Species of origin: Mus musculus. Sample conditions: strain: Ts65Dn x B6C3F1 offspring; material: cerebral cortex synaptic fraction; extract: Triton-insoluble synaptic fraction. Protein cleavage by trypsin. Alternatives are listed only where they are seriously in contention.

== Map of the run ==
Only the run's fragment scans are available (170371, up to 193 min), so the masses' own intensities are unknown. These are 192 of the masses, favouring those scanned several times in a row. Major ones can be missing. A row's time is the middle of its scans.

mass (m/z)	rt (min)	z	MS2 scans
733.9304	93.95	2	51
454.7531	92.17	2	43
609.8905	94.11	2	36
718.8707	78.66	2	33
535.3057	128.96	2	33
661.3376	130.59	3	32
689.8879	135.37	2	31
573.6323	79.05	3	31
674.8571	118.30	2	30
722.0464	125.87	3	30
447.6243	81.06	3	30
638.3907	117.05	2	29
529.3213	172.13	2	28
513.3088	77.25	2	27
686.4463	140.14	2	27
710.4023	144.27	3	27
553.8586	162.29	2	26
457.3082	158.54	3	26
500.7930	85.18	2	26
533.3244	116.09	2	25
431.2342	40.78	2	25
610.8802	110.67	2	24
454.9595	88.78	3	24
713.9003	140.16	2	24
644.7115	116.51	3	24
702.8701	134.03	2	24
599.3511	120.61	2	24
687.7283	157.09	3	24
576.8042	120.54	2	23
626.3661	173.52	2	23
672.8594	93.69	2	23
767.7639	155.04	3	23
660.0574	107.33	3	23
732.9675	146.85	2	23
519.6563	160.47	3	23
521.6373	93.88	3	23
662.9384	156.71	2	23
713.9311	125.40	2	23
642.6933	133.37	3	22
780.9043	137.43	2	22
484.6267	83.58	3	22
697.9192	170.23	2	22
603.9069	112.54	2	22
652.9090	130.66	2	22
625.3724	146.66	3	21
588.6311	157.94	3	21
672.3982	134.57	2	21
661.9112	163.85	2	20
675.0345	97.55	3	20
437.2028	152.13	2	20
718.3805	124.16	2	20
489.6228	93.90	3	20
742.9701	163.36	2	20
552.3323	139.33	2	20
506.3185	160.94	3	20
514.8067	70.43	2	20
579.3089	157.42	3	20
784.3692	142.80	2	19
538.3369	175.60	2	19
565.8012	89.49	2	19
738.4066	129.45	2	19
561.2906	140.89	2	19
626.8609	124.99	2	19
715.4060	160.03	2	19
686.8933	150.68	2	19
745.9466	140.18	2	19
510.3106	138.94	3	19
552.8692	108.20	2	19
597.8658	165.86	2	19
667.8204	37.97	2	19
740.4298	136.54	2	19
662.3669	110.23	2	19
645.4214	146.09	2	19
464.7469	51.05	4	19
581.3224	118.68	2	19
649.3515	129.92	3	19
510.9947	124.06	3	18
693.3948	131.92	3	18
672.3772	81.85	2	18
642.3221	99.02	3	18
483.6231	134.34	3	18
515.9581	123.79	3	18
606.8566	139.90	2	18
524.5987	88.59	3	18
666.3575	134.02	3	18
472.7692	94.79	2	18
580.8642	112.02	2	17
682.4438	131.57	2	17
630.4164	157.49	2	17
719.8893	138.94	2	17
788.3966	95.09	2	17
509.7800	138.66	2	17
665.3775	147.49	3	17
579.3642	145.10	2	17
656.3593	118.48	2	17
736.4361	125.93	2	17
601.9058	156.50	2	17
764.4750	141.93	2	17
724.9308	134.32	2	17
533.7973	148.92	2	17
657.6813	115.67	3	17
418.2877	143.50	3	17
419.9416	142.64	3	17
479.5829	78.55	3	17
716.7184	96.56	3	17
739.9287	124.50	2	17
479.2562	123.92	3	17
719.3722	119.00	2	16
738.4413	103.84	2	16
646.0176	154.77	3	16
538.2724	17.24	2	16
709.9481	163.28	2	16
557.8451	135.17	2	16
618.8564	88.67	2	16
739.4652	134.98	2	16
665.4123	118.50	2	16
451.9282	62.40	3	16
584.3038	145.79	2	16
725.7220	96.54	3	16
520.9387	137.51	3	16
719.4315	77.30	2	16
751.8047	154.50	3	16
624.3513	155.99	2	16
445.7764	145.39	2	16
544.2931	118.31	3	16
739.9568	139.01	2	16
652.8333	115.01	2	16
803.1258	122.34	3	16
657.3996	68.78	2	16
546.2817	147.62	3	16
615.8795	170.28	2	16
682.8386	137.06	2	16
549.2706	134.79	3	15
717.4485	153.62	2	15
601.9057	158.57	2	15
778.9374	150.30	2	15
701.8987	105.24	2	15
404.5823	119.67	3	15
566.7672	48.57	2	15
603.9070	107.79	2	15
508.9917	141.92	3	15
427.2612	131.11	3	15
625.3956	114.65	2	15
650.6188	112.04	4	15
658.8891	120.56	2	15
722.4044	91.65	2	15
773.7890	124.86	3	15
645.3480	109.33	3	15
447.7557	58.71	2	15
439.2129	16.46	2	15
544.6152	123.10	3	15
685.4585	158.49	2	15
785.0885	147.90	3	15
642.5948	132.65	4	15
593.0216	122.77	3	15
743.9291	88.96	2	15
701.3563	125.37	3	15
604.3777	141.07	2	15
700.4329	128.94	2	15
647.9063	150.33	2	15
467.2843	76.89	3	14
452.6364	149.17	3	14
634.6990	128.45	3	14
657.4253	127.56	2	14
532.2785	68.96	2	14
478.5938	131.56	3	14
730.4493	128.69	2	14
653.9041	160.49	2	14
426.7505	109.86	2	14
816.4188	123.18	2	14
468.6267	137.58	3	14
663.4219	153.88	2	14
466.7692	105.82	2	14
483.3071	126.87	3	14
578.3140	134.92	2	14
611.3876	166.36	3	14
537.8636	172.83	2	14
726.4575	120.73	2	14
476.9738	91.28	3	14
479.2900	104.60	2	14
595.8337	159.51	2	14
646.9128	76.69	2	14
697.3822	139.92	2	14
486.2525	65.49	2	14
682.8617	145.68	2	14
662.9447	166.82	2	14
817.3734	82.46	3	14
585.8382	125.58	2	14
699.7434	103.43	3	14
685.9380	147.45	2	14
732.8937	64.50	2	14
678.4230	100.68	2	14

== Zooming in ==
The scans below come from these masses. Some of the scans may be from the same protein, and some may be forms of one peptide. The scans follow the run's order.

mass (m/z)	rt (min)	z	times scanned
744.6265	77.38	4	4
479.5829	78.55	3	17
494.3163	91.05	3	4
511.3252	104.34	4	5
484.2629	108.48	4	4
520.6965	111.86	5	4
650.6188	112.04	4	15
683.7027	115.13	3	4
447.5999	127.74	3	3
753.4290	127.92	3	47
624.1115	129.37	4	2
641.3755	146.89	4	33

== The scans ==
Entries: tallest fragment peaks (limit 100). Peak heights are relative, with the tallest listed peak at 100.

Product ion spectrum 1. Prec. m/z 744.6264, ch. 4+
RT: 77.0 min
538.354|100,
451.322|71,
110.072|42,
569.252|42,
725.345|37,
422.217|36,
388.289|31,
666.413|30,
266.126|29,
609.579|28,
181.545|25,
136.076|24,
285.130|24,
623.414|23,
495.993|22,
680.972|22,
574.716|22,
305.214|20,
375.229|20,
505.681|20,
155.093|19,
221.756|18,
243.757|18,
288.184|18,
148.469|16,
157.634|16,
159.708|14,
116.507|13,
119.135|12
Top candidate: HQGVM[+15.9949]VGMGQK[+304.2071]DSYVGDEAQSK[+304.2071] [90%]
Marked peaks: immonium H at 110.07, immonium Y at 136.08, b(2) at 266.13, b(5)++ at 285.13, whole tag at 305.21, b(4) at 422.22, y(1) at 451.32, y(2) at 538.35, b(5) at 569.25, y(3) at 666.41, b(7) at 725.35

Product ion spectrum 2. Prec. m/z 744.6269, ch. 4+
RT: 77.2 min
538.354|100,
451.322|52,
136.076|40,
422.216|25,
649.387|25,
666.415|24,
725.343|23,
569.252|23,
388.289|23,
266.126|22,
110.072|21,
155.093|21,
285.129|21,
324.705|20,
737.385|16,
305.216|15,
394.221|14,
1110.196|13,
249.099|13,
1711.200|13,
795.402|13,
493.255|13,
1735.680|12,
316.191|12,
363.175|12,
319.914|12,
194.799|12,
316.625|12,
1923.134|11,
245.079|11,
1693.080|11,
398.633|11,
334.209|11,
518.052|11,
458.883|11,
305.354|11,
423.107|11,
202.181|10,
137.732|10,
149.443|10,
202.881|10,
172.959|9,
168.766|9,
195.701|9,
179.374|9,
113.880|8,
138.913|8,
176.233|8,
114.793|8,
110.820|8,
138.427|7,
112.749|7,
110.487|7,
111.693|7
The same precursor as scan 1 and at about the same time. Recurring here: that scan's b(2), b(4), b(5), b(5)++, b(7), y(1), y(2) and y(3).
Top candidate: HQGVM[+15.9949]VGMGQK[+304.2071]DSYVGDEAQSK[+304.2071] [90%]
Marked peaks: immonium H at 110.07, immonium Y at 136.08, internal DE at 245.08, b(2)-NH3 at 249.10, b(2) at 266.13, b(5)++ at 285.13, whole tag at 305.22, y(3)-H2O++ at 324.71, b(7)++ at 363.18, a(4) at 394.22, b(4) at 422.22, y(1) at 451.32, y(2) at 538.35, b(5) at 569.25, y(3)-NH3 at 649.39, y(3) at 666.42, b(7) at 725.34, b(11)++ at 737.39

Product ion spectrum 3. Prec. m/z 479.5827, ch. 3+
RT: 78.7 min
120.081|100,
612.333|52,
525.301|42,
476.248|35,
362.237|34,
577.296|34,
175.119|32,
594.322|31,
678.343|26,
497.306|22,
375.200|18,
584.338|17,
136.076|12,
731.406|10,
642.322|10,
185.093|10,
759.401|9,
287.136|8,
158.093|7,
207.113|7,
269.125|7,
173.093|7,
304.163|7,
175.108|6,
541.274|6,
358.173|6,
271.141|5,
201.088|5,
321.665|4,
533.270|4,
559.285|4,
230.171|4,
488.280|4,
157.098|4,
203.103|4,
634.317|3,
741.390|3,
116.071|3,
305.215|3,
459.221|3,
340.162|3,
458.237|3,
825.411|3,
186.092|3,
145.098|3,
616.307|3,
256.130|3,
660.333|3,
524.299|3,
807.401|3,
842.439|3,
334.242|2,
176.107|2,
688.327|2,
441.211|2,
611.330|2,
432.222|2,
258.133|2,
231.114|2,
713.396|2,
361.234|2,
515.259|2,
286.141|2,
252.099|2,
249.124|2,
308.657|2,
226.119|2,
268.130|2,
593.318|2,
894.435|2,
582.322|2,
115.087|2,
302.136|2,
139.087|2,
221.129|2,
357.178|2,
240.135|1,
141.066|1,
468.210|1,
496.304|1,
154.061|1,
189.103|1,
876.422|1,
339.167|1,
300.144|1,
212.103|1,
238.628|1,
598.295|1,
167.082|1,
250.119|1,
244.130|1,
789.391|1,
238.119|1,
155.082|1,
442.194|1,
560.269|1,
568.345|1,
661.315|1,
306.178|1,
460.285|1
Top candidate: [+304.2071]-GYSFTTTAER [99%]
Marked peaks: immonium F at 120.08, immonium Y at 136.08, internal TA-CO at 145.10, internal TA-H2O at 155.08, y(1)-NH3 at 158.09, internal TA at 173.09, internal TT-CO at 175.11, y(1) at 175.12, internal TT-H2O at 185.09, internal AE at 201.09, internal TT at 203.10, internal FT-CO at 221.13, internal FT-H2O at 231.11, y(4)++ at 238.63, internal FT at 249.12, y(2)-NH3 at 287.14, internal TAE at 302.14, y(2) at 304.16, whole tag at 305.22, a(1) at 334.24, y(3)-NH3 at 358.17, b(1) at 362.24, y(3) at 375.20, y(4)-H2O at 458.24, y(4)-NH3 at 459.22, y(4) at 476.25, a(2) at 497.31, b(2) at 525.30, y(5)-H2O at 559.29, y(5)-NH3 at 560.27, y(5) at 577.30, a(3) at 584.34, b(3)-H2O at 594.32, b(3) at 612.33, y(6)-H2O at 660.33, y(6)-NH3 at 661.32, y(6) at 678.34, a(4) at 731.41, b(4)-H2O at 741.39, b(4) at 759.40, y(7)-H2O at 807.40, y(7) at 825.41, b(5)-H2O at 842.44, y(8)-H2O at 894.44

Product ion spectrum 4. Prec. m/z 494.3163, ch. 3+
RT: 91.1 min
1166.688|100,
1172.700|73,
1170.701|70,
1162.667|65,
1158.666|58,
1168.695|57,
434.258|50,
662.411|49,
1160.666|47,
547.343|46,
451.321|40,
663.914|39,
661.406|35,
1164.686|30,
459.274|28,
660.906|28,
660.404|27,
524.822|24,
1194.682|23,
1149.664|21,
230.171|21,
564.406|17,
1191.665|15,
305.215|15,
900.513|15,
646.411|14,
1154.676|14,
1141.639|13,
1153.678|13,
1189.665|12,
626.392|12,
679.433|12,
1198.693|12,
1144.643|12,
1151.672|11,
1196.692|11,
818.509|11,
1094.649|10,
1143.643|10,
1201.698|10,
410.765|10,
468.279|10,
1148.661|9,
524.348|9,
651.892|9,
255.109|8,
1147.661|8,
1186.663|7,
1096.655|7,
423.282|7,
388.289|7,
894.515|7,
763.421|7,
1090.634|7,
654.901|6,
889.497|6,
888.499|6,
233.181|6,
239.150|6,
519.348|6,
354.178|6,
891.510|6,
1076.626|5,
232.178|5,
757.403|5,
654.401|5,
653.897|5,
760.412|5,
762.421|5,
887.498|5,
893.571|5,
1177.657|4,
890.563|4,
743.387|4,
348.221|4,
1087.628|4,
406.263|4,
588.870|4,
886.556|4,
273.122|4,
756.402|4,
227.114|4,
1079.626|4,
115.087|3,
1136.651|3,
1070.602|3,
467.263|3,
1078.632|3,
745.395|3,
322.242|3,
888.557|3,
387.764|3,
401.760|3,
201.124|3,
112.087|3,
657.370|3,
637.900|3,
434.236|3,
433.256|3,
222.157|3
Top candidate: [+304.2071]-EIVRDIK[+304.2071] [98%]
Marked peaks: immonium R-NH3 at 112.09, whole tag at 305.22, b(4)++ at 401.76, a(1) at 406.26, b(1) at 434.26, y(1) at 451.32, b(5)++ at 459.27, a(2) at 519.35, y(6)++ at 524.35, b(2) at 547.34, y(2) at 564.41, b(3) at 646.41, y(3)-NH3 at 662.41, y(3) at 679.43, y(4)-NH3 at 818.51, b(5)-NH3 at 900.51

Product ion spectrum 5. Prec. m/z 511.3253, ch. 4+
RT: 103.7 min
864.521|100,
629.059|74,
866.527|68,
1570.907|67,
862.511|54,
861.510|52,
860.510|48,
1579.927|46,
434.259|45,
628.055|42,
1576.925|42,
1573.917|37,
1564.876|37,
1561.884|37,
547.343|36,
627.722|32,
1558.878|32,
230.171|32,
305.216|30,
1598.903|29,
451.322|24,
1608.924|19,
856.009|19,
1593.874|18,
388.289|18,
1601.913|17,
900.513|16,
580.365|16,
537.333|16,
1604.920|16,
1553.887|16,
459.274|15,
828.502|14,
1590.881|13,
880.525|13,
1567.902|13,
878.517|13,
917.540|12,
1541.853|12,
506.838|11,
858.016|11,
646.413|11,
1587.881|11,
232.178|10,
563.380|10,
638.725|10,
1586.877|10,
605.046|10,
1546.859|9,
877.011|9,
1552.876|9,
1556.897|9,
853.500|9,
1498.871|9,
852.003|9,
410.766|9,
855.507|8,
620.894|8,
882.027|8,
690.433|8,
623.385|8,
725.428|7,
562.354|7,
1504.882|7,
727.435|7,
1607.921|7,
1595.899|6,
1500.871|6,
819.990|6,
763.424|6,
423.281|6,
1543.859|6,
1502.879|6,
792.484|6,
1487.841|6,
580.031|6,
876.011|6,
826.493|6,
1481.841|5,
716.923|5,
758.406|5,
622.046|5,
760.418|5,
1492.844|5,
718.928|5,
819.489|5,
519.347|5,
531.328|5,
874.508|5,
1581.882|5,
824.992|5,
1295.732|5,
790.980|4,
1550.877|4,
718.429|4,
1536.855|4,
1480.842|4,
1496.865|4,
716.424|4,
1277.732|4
Compared with scan 4, this peptide measures about 561.35 Da heavier. Shared peaks include scan 4's b(1), b(2), b(3), b(5)++ and y(1).
Top candidate: [+304.2071]-EIVRDIK[+304.2071]EK[+304.2071] [90%]
Marked peaks: whole tag at 305.22, b(1) at 434.26, y(1) at 451.32, b(5)++ at 459.27, y(3)++ at 506.84, a(2) at 519.35, b(8)+++ at 531.33, b(2) at 547.34, y(2)-H2O at 562.35, y(4)++ at 563.38, y(2) at 580.37, y(5)++ at 620.89, b(3) at 646.41, y(6)-NH3++ at 690.43, b(5)-NH3 at 900.51, b(5) at 917.54

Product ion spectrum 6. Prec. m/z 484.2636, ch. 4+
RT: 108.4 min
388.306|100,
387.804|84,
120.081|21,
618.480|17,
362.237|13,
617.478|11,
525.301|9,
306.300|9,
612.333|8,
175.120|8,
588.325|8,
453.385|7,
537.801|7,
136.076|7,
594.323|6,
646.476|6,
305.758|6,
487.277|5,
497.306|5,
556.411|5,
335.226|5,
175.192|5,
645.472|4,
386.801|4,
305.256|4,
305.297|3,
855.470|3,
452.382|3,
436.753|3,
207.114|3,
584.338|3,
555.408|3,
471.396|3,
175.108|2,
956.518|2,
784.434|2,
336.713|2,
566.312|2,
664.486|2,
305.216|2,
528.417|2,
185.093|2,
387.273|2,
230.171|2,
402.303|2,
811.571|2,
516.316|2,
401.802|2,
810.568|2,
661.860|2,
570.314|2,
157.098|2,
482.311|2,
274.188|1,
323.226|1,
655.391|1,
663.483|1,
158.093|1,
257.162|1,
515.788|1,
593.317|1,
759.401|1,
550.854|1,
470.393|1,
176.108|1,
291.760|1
Against scan 3, the neutral mass is about 497.30 Da heavier. Recurring here: that scan's b(1), b(2), b(3), b(4) and y(1). Shifted by that mass, divided by the ion's charge: scan 3's y(4)++ to 487.28 (y(8)++ here).
Top candidate: [+304.2071]-GYSFTTTAEREIVR [99%]
Marked peaks: immonium F at 120.08, immonium Y at 136.08, y(1)-NH3 at 158.09, y(1) at 175.12, y(2)-NH3 at 257.16, y(2) at 274.19, whole tag at 305.22, y(5)++ at 336.71, b(1) at 362.24, y(3) at 387.27, y(7)++ at 436.75, y(8)++ at 487.28, a(2) at 497.31, y(4) at 516.32, b(2) at 525.30, y(9)++ at 537.80, a(3) at 584.34, y(10)++ at 588.33, b(3)-H2O at 594.32, b(3) at 612.33, y(5)-NH3 at 655.39, y(11)++ at 661.86, b(4) at 759.40, y(6)-NH3 at 784.43, y(7)-NH3 at 855.47, y(8)-NH3 at 956.52

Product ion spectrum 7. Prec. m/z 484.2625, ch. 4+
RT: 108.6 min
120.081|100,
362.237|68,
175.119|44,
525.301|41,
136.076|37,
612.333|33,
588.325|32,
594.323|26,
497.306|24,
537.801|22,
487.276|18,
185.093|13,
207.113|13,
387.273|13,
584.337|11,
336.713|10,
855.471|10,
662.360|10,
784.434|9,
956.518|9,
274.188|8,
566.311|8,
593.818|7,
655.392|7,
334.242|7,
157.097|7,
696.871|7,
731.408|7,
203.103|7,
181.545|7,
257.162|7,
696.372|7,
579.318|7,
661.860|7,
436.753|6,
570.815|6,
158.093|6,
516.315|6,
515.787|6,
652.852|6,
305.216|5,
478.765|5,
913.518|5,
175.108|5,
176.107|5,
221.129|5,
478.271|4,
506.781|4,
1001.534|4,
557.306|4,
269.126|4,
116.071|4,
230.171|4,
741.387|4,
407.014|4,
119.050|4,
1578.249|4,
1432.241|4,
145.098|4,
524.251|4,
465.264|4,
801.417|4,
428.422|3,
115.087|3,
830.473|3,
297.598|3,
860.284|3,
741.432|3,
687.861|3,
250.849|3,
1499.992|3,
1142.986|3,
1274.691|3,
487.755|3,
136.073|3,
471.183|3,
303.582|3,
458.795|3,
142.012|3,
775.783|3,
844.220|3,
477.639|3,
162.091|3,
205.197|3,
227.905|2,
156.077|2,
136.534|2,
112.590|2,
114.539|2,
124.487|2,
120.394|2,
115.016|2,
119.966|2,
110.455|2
Same precursor as scan 6 and at about the same time. The peaks in common include scan 6's y(3), y(4), y(5)++, y(7)++, y(8)++, y(9)++, y(10)++ and y(11)++.
Top candidate: [+304.2071]-GYSFTTTAEREIVR [99%]
Marked peaks: immonium F at 120.08, immonium Y at 136.08, y(1)-NH3 at 158.09, internal TT-CO at 175.11, y(1) at 175.12, internal TT-H2O at 185.09, internal TT at 203.10, y(2)-NH3 at 257.16, y(2) at 274.19, whole tag at 305.22, a(1) at 334.24, y(5)++ at 336.71, b(1) at 362.24, y(3) at 387.27, y(7)++ at 436.75, y(8)-H2O++ at 478.27, y(8)-NH3++ at 478.77, y(8)++ at 487.28, a(2) at 497.31, y(4) at 516.32, b(2) at 525.30, y(9)++ at 537.80, y(10)-H2O++ at 579.32, a(3) at 584.34, y(10)++ at 588.33, b(3)-H2O at 594.32, b(3) at 612.33, y(11)-H2O++ at 652.85, y(5)-NH3 at 655.39, y(11)++ at 661.86, y(11)++ isotope at 662.36, y(12)-H2O++ at 696.37, y(12)-H2O++ isotope at 696.87, b(4)-H2O at 741.39, y(6)-NH3 at 784.43, y(7)-NH3 at 855.47, y(8)-NH3 at 956.52

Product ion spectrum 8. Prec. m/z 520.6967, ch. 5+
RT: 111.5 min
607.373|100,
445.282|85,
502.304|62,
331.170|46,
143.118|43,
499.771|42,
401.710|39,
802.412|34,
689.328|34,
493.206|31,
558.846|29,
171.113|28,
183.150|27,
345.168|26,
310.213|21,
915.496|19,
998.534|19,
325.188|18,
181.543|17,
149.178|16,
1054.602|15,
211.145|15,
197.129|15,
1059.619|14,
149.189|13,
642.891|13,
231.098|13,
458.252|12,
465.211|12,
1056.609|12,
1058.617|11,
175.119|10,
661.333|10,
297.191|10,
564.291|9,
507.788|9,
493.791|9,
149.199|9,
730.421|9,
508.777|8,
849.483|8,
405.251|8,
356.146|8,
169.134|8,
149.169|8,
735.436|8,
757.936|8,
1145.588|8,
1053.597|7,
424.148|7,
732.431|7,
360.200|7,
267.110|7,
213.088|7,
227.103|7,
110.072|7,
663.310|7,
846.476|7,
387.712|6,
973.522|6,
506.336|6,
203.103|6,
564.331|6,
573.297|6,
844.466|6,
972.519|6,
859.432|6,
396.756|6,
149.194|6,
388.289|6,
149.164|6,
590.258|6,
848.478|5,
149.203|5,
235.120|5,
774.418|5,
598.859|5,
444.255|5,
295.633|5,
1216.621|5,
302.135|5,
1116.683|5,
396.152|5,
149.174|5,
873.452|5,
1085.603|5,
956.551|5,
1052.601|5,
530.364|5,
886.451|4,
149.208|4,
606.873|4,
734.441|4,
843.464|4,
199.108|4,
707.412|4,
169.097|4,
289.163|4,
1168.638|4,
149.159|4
Top candidate: VAPEEHPVLLTEAPLNPK[+304.2071]ANR [99%]
Marked peaks: immonium H at 110.07, a(2) at 143.12, b(2) at 171.11, y(1) at 175.12, y(2) at 289.16, y(5)+++ at 297.19, internal TEA at 302.14, internal PVL at 310.21, internal PLN at 325.19, internal PEE at 356.15, y(3) at 360.20, internal EEH at 396.15, y(4)++ at 396.76, y(8)+++ at 405.25, y(5)++ at 445.28, internal PEEH at 493.21, y(6)-NH3++ at 493.79, y(6)++ at 502.30, y(7)++ at 558.85, internal PEEHP at 590.26, y(8)-NH3++ at 598.86, y(8)++ at 607.37, y(9)++ at 642.89, b(6) at 663.31, internal PEEHPV at 689.33, y(10)++ at 707.41, y(11)++ at 757.94, b(8) at 859.43, b(9) at 972.52, b(9) isotope at 973.52, b(10) at 1085.60, y(7) at 1116.68, b(11)-H2O at 1168.64

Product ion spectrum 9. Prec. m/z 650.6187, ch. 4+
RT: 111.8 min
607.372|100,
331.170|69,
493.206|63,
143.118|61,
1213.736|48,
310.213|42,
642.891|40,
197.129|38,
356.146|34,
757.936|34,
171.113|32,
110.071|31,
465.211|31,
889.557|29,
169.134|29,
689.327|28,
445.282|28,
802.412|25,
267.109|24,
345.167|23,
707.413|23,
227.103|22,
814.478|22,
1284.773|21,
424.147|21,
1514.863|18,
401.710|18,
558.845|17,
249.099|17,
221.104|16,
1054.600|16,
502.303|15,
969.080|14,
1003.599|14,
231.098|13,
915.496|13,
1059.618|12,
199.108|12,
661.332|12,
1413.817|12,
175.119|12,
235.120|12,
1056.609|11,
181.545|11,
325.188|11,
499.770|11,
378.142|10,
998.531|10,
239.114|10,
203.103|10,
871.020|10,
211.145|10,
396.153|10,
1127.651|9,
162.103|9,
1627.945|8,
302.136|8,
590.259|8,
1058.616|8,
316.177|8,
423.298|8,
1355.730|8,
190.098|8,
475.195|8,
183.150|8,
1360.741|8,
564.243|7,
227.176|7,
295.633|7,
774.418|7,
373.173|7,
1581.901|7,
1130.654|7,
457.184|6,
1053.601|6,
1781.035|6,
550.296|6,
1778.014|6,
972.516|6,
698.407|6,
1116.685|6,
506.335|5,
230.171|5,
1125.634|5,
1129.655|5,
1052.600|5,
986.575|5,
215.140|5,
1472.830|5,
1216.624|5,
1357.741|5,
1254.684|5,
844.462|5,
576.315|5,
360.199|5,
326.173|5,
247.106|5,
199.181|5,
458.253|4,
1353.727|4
The same neutral mass as scan 8, in a different charge state and at about the same time. The peaks in common include that scan's y(5)++, y(6)++, y(7), y(7)++, y(8)++, y(9)++, y(10)++ and y(11)++.
Top candidate: VAPEEHPVLLTEAPLNPK[+304.2071]ANR [99%]
Marked peaks: immonium H at 110.07, a(2) at 143.12, b(2) at 171.11, y(1) at 175.12, internal TEA at 302.14, internal PVL at 310.21, internal PLN at 325.19, internal PEE at 356.15, y(3) at 360.20, internal EEH-H2O at 378.14, internal EEH at 396.15, internal PVLL at 423.30, y(5)++ at 445.28, internal PEEH at 493.21, y(6)++ at 502.30, y(7)++ at 558.85, internal PEEHP at 590.26, y(8)++ at 607.37, y(9)++ at 642.89, internal PEEHPV at 689.33, y(10)-H2O++ at 698.41, y(10)++ at 707.41, y(11)++ at 757.94, y(12)++ at 814.48, y(13)++ at 871.02, y(5) at 889.56, y(15)++ at 969.08, b(9) at 972.52, y(6)-NH3 at 986.58, y(6) at 1003.60, y(7) at 1116.69, y(8) at 1213.74, y(9) at 1284.77, y(10) at 1413.82, y(11) at 1514.86, y(12) at 1627.95

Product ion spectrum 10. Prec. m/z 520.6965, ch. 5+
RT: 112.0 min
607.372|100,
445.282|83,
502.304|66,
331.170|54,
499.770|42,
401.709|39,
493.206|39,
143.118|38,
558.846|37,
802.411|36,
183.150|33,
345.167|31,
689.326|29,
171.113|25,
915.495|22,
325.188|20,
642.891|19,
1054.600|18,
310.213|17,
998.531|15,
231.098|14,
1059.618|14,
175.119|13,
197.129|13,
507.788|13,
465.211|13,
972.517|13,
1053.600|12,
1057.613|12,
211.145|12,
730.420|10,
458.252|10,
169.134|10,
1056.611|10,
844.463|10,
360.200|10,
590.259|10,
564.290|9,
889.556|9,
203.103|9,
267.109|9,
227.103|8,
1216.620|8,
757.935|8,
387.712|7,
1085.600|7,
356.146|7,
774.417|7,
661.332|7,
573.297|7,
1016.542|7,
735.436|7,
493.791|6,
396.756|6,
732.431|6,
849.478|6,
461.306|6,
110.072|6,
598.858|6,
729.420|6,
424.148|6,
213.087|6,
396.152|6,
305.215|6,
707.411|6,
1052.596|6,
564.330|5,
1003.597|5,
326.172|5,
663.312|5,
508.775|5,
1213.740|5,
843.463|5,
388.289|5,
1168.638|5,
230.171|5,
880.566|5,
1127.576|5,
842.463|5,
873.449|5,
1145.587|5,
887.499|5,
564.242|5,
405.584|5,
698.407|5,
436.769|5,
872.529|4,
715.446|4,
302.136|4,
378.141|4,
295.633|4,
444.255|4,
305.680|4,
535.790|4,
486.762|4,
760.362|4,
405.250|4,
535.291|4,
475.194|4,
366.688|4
The same neutral mass as scan 9, at another charge and at about the same time. Recurring here: scan 9's y(6), y(6)++, y(7)++, y(8), y(8)++, y(9)++, y(10)++ and y(11)++.
Top candidate: VAPEEHPVLLTEAPLNPK[+304.2071]ANR [99%]
Marked peaks: immonium H at 110.07, a(2) at 143.12, b(2) at 171.11, y(1) at 175.12, internal TEA at 302.14, whole tag at 305.22, internal PVL at 310.21, internal PLN at 325.19, internal PEE at 356.15, y(3) at 360.20, internal EEH-H2O at 378.14, internal EEH at 396.15, y(4)++ at 396.76, y(8)+++ at 405.25, y(8)+++ isotope at 405.58, y(5)-NH3++ at 436.77, y(5)++ at 445.28, b(9)++ at 486.76, internal PEEH at 493.21, y(6)-NH3++ at 493.79, y(6)++ at 502.30, y(7)++ at 558.85, internal PEEHP at 590.26, y(8)-NH3++ at 598.86, y(8)++ at 607.37, y(9)++ at 642.89, b(6) at 663.31, internal PEEHPV at 689.33, y(10)-H2O++ at 698.41, y(10)++ at 707.41, internal NPK[+304.2071]A at 715.45, y(11)++ at 757.94, b(7) at 760.36, y(5)-NH3 at 872.53, y(5) at 889.56, b(9) at 972.52, y(6) at 1003.60, a(10) at 1057.61, b(10) at 1085.60, b(11)-H2O at 1168.64, y(8) at 1213.74

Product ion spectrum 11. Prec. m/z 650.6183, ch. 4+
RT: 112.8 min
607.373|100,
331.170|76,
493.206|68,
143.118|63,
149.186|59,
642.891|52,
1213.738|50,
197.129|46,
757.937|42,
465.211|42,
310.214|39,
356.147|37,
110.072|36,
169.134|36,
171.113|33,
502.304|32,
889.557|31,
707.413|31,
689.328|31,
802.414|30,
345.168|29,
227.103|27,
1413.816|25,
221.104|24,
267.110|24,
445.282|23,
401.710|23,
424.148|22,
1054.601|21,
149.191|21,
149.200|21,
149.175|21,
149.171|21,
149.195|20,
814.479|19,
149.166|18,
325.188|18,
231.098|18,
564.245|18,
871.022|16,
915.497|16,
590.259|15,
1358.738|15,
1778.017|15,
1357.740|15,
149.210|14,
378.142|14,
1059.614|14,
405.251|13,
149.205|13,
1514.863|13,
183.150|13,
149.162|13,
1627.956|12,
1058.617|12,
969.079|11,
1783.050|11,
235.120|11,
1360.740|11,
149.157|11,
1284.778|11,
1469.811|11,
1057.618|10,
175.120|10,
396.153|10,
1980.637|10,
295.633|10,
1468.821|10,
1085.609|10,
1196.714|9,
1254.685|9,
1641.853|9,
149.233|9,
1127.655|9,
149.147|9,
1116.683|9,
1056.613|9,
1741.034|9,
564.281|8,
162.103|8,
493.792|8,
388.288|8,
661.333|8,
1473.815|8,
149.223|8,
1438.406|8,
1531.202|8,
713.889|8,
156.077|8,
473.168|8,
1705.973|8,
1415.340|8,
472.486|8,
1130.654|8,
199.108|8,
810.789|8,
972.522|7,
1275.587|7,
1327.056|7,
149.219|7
Same precursor as scan 9. The peaks in common include scan 9's y(10), y(10)++, y(11), y(11)++, y(12), y(12)++, y(13)++ and y(15)++.
Top candidate: VAPEEHPVLLTEAPLNPK[+304.2071]ANR [99%]
Marked peaks: immonium H at 110.07, a(2) at 143.12, b(2) at 171.11, y(1) at 175.12, internal PVL at 310.21, internal PLN at 325.19, internal PEE at 356.15, internal EEH-H2O at 378.14, internal EEH at 396.15, y(8)+++ at 405.25, y(5)++ at 445.28, internal PEEH at 493.21, y(6)-NH3++ at 493.79, y(6)++ at 502.30, internal PEEHP at 590.26, y(8)++ at 607.37, y(9)++ at 642.89, internal PEEHPV at 689.33, y(10)++ at 707.41, y(11)++ at 757.94, y(12)++ at 814.48, y(13)++ at 871.02, y(5) at 889.56, y(15)++ at 969.08, b(9) at 972.52, b(10) at 1085.61, y(7) at 1116.68, y(8)-NH3 at 1196.71, y(8) at 1213.74, y(9) at 1284.78, y(10) at 1413.82, y(11) at 1514.86, y(12) at 1627.96, y(13) at 1741.03

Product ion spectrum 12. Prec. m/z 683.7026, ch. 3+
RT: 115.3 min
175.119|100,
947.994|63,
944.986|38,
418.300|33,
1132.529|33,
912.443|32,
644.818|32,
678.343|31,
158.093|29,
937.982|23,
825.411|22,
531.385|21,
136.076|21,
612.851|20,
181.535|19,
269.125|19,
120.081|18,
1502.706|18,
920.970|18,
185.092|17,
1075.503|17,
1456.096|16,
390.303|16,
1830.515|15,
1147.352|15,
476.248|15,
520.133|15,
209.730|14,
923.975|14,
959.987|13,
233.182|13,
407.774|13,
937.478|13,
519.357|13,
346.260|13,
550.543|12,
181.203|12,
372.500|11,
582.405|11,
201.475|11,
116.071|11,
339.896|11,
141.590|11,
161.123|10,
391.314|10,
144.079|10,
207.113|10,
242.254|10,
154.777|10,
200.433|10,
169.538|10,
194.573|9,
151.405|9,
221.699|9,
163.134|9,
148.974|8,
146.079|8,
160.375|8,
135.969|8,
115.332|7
Compared with scan 3, this peptide measures about 612.36 Da heavier. Recurring here: scan 3's y(1), y(4), y(6) and y(7).
Top candidate: [+304.2071]-ILTERGYSFTTTAER [99%]
Marked peaks: immonium F at 120.08, immonium Y at 136.08, y(1)-NH3 at 158.09, y(1) at 175.12, a(1) at 390.30, b(1) at 418.30, y(4) at 476.25, b(2) at 531.39, b(8)++ at 612.85, y(11)++ at 644.82, y(6) at 678.34, y(7) at 825.41, y(8) at 912.44, y(9) at 1075.50, y(10) at 1132.53

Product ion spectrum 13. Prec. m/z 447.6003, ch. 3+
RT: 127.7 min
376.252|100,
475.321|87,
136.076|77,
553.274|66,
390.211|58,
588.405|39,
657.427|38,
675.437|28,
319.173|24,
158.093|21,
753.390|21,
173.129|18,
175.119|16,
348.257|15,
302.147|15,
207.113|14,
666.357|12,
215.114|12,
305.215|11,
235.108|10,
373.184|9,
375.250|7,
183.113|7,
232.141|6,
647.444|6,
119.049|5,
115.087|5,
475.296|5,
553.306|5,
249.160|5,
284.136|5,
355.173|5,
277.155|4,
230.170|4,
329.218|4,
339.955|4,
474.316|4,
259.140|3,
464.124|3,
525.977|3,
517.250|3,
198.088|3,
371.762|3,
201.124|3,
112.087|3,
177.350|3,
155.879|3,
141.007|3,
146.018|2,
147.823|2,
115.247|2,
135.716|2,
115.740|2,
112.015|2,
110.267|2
Top candidate: [+304.2071]-AVLSLYASGR [99%]
Marked peaks: immonium R-NH3 at 112.09, immonium Y at 136.08, y(1)-NH3 at 158.09, internal LS-CO at 173.13, y(1) at 175.12, internal LS-H2O at 183.11, internal LS at 201.12, internal YA-CO at 207.11, y(2)-NH3 at 215.11, y(2) at 232.14, internal YA at 235.11, internal LY-CO at 249.16, internal LY at 277.16, y(3)-NH3 at 302.15, whole tag at 305.22, y(3) at 319.17, a(1) at 348.26, y(4)-NH3 at 373.18, b(1) at 376.25, y(4) at 390.21, b(2) at 475.32, y(5) at 553.27, b(3) at 588.41, a(4) at 647.44, b(4)-H2O at 657.43, y(6) at 666.36, b(4) at 675.44, y(7) at 753.39

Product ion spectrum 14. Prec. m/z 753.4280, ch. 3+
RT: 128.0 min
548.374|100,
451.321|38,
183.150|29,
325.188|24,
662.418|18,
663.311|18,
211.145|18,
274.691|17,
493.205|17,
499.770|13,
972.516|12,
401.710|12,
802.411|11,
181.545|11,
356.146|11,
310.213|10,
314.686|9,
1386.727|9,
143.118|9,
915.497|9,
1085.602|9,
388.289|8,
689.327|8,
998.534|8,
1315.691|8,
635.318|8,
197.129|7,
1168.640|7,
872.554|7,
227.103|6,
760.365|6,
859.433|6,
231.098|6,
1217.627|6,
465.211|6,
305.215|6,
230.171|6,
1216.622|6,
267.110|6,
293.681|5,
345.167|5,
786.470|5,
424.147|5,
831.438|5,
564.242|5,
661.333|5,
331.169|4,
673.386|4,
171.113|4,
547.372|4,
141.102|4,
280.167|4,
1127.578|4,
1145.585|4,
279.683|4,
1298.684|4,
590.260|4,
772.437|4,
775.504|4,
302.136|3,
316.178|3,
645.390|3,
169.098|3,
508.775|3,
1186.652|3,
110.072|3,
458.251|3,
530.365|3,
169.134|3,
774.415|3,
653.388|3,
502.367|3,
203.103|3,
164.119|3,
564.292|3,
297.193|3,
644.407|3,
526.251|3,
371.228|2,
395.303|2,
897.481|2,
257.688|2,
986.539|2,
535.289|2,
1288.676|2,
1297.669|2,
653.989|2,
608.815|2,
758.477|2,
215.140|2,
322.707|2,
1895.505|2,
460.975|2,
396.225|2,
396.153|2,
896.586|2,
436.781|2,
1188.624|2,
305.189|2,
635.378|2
Compared with scan 11, this peptide measures about 341.18 Da lighter. Shared peaks include that scan's b(2), b(9) and b(10). Shifted by that mass, divided by the ion's charge: that scan's y(5) to 548.37 (y(2) here), y(5)++ to 274.69 (y(2)++ here), y(7) to 775.50 (y(4) here), y(8) to 872.55 (y(5) here), y(8)++ to 436.78 (y(5)++ here).
Top candidate: VAPEEHPVLLTEAPLNPK[+304.2071] [99%]
Marked peaks: immonium H at 110.07, internal AP-CO at 141.10, a(2) at 143.12, internal AP at 169.10, internal PV-CO at 169.13, b(2) at 171.11, internal PL-CO at 183.15, internal PV at 197.13, internal TE-CO at 203.10, internal PL at 211.15, internal LT at 215.14, internal PE at 227.10, internal TE at 231.10, internal EH at 267.11, y(2)++ at 274.69, internal TEA at 302.14, whole tag at 305.22, internal PVL at 310.21, internal PLN at 325.19, internal PEE at 356.15, internal EEH at 396.15, internal APLN at 396.23, y(5)++ at 436.78, y(1) at 451.32, internal PEEH at 493.21, b(5) at 526.25, y(2)-H2O at 530.37, y(2) at 548.37, internal PEEHP at 590.26, a(6) at 635.32, y(9)-NH3++ at 635.38, y(3)-H2O at 644.41, y(3)-NH3 at 645.39, internal PVLLTE at 653.39, y(3) at 662.42, b(6) at 663.31, internal PEEHPV at 689.33, y(4)-NH3 at 758.48, b(7) at 760.37, y(4) at 775.50, a(8) at 831.44, b(8) at 859.43, y(5) at 872.55, b(9) at 972.52, b(10) at 1085.60, b(11)-H2O at 1168.64, b(11) at 1186.65, b(12) at 1315.69, b(13) at 1386.73

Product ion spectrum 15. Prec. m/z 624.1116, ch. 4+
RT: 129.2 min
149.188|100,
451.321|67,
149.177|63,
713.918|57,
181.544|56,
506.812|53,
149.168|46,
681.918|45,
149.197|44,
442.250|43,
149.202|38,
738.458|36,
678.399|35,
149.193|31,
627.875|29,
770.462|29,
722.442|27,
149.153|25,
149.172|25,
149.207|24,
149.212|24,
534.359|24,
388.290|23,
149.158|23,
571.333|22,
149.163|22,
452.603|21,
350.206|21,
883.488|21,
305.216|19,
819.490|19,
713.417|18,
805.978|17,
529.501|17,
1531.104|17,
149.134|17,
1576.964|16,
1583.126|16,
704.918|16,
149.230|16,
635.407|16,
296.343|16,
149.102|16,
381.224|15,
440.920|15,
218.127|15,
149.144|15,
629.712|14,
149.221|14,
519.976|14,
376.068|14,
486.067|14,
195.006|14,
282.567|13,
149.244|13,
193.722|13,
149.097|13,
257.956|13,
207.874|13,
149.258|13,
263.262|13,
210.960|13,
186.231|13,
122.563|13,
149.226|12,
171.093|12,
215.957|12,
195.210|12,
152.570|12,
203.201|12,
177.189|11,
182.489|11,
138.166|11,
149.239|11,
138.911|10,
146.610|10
Top candidate: [+304.2071]-M[+15.9949]QK[+304.2071]EITALAPSTM[+15.9949]K[+304.2071] [99%]
Marked peaks: whole tag at 305.22, y(3)++ at 350.21, y(5)++ at 442.25, y(1) at 451.32, b(3)++ at 506.81, y(2)-CH4SO at 534.36, b(4)++ at 571.33, b(5)++ at 627.88, y(3)-CH4SO at 635.41, b(6)++ at 678.40, b(7)-H2O++ at 704.92, b(7)++ at 713.92, y(4)-CH4SO at 722.44, b(8)++ at 770.46, b(9)++ at 805.98, y(5)-CH4SO at 819.49, y(5) at 883.49

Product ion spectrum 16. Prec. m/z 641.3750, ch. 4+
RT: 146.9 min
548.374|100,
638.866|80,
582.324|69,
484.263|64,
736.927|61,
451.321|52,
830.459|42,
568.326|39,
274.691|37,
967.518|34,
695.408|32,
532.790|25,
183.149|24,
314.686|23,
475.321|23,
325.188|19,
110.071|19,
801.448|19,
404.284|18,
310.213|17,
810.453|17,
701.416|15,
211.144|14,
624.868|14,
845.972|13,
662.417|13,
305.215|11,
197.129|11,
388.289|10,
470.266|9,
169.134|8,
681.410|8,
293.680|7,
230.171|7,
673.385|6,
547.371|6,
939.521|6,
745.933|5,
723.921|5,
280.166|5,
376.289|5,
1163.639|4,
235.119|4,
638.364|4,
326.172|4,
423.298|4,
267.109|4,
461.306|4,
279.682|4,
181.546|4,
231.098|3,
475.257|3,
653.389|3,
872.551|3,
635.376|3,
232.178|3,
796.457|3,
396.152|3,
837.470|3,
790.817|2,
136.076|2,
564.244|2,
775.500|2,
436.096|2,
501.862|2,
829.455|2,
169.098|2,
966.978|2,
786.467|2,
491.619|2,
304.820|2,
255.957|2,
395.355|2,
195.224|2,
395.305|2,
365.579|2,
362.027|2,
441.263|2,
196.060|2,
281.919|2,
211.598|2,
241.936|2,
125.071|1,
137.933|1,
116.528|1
Compared with scan 14, the neutral mass is about 304.21 Da heavier. The peaks in common include scan 14's y(1), y(2), y(2)++, y(3), y(4) and y(5). Moved by the same mass: scan 14's b(2) to 475.32, b(5) to 830.46, b(6) to 967.52, b(8) to 1163.64.
Top candidate: [+304.2071]-VAPEEHPVLLTEAPLNPK[+304.2071] [99%]
Marked peaks: immonium H at 110.07, internal AP at 169.10, internal PV-CO at 169.13, internal PL-CO at 183.15, internal PV at 197.13, internal PL at 211.14, internal TE at 231.10, internal HP at 235.12, internal EH at 267.11, y(2)++ at 274.69, whole tag at 305.22, internal PVL at 310.21, internal PLN at 325.19, a(1) at 376.29, internal EEH at 396.15, b(1) at 404.28, internal PVLL at 423.30, y(1) at 451.32, b(6)-H2O++ at 475.26, b(2) at 475.32, b(6)++ at 484.26, b(7)++ at 532.79, y(2) at 548.37, b(8)++ at 582.32, y(9)-NH3++ at 635.38, b(9)++ at 638.87, internal PVLLTE at 653.39, y(3) at 662.42, b(10)++ at 695.41, b(4) at 701.42, b(11)-H2O++ at 736.93, b(11)++ at 745.93, y(4) at 775.50, b(12)-H2O++ at 801.45, b(12)++ at 810.45, b(5) at 830.46, b(13)++ at 845.97, y(5) at 872.55, a(6) at 939.52, b(6) at 967.52, b(8) at 1163.64

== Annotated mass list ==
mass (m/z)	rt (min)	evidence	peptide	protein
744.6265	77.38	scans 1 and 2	HQGVM[+15.9949]VGMGQK[+304.2071]DSYVGDEAQSK[+304.2071]	Actg1 (or a close relative)
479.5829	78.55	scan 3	[+304.2071]-GYSFTTTAER	Actg1 (or a close relative)
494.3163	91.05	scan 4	[+304.2071]-EIVRDIK[+304.2071]	Actg1 (or a close relative)
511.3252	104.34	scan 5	[+304.2071]-EIVRDIK[+304.2071]EK[+304.2071]	Actg1 (or a close relative)
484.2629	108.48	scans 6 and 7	[+304.2071]-GYSFTTTAEREIVR	Actg1 (or a close relative)
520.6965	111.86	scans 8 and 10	VAPEEHPVLLTEAPLNPK[+304.2071]ANR	Actg1 (or a close relative)
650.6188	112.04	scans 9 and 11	VAPEEHPVLLTEAPLNPK[+304.2071]ANR	Actg1 (or a close relative)
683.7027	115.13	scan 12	[+304.2071]-ILTERGYSFTTTAER	Actg1 (or a close relative)
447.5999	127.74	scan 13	[+304.2071]-AVLSLYASGR	Actg1 (or a close relative)
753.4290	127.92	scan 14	VAPEEHPVLLTEAPLNPK[+304.2071]	Actg1 (or a close relative)
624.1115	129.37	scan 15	[+304.2071]-M[+15.9949]QK[+304.2071]EITALAPSTM[+15.9949]K[+304.2071]	Actg1 (or a close relative)
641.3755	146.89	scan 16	[+304.2071]-VAPEEHPVLLTEAPLNPK[+304.2071]	Actg1 (or a close relative)

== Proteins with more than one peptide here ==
- Scans 1, 2, 3, 4, 5, 6, 7, 8, 9, 10, 11, 12, 13, 14, 15 and 16: 10 peptides of Actin, cytoplasmic 2 (Actg1, P63260). These scans cover residues 40-61, 96-116, 138-147, 192-215 and 313-326 of its 375 residues. Each could also come from a close relative.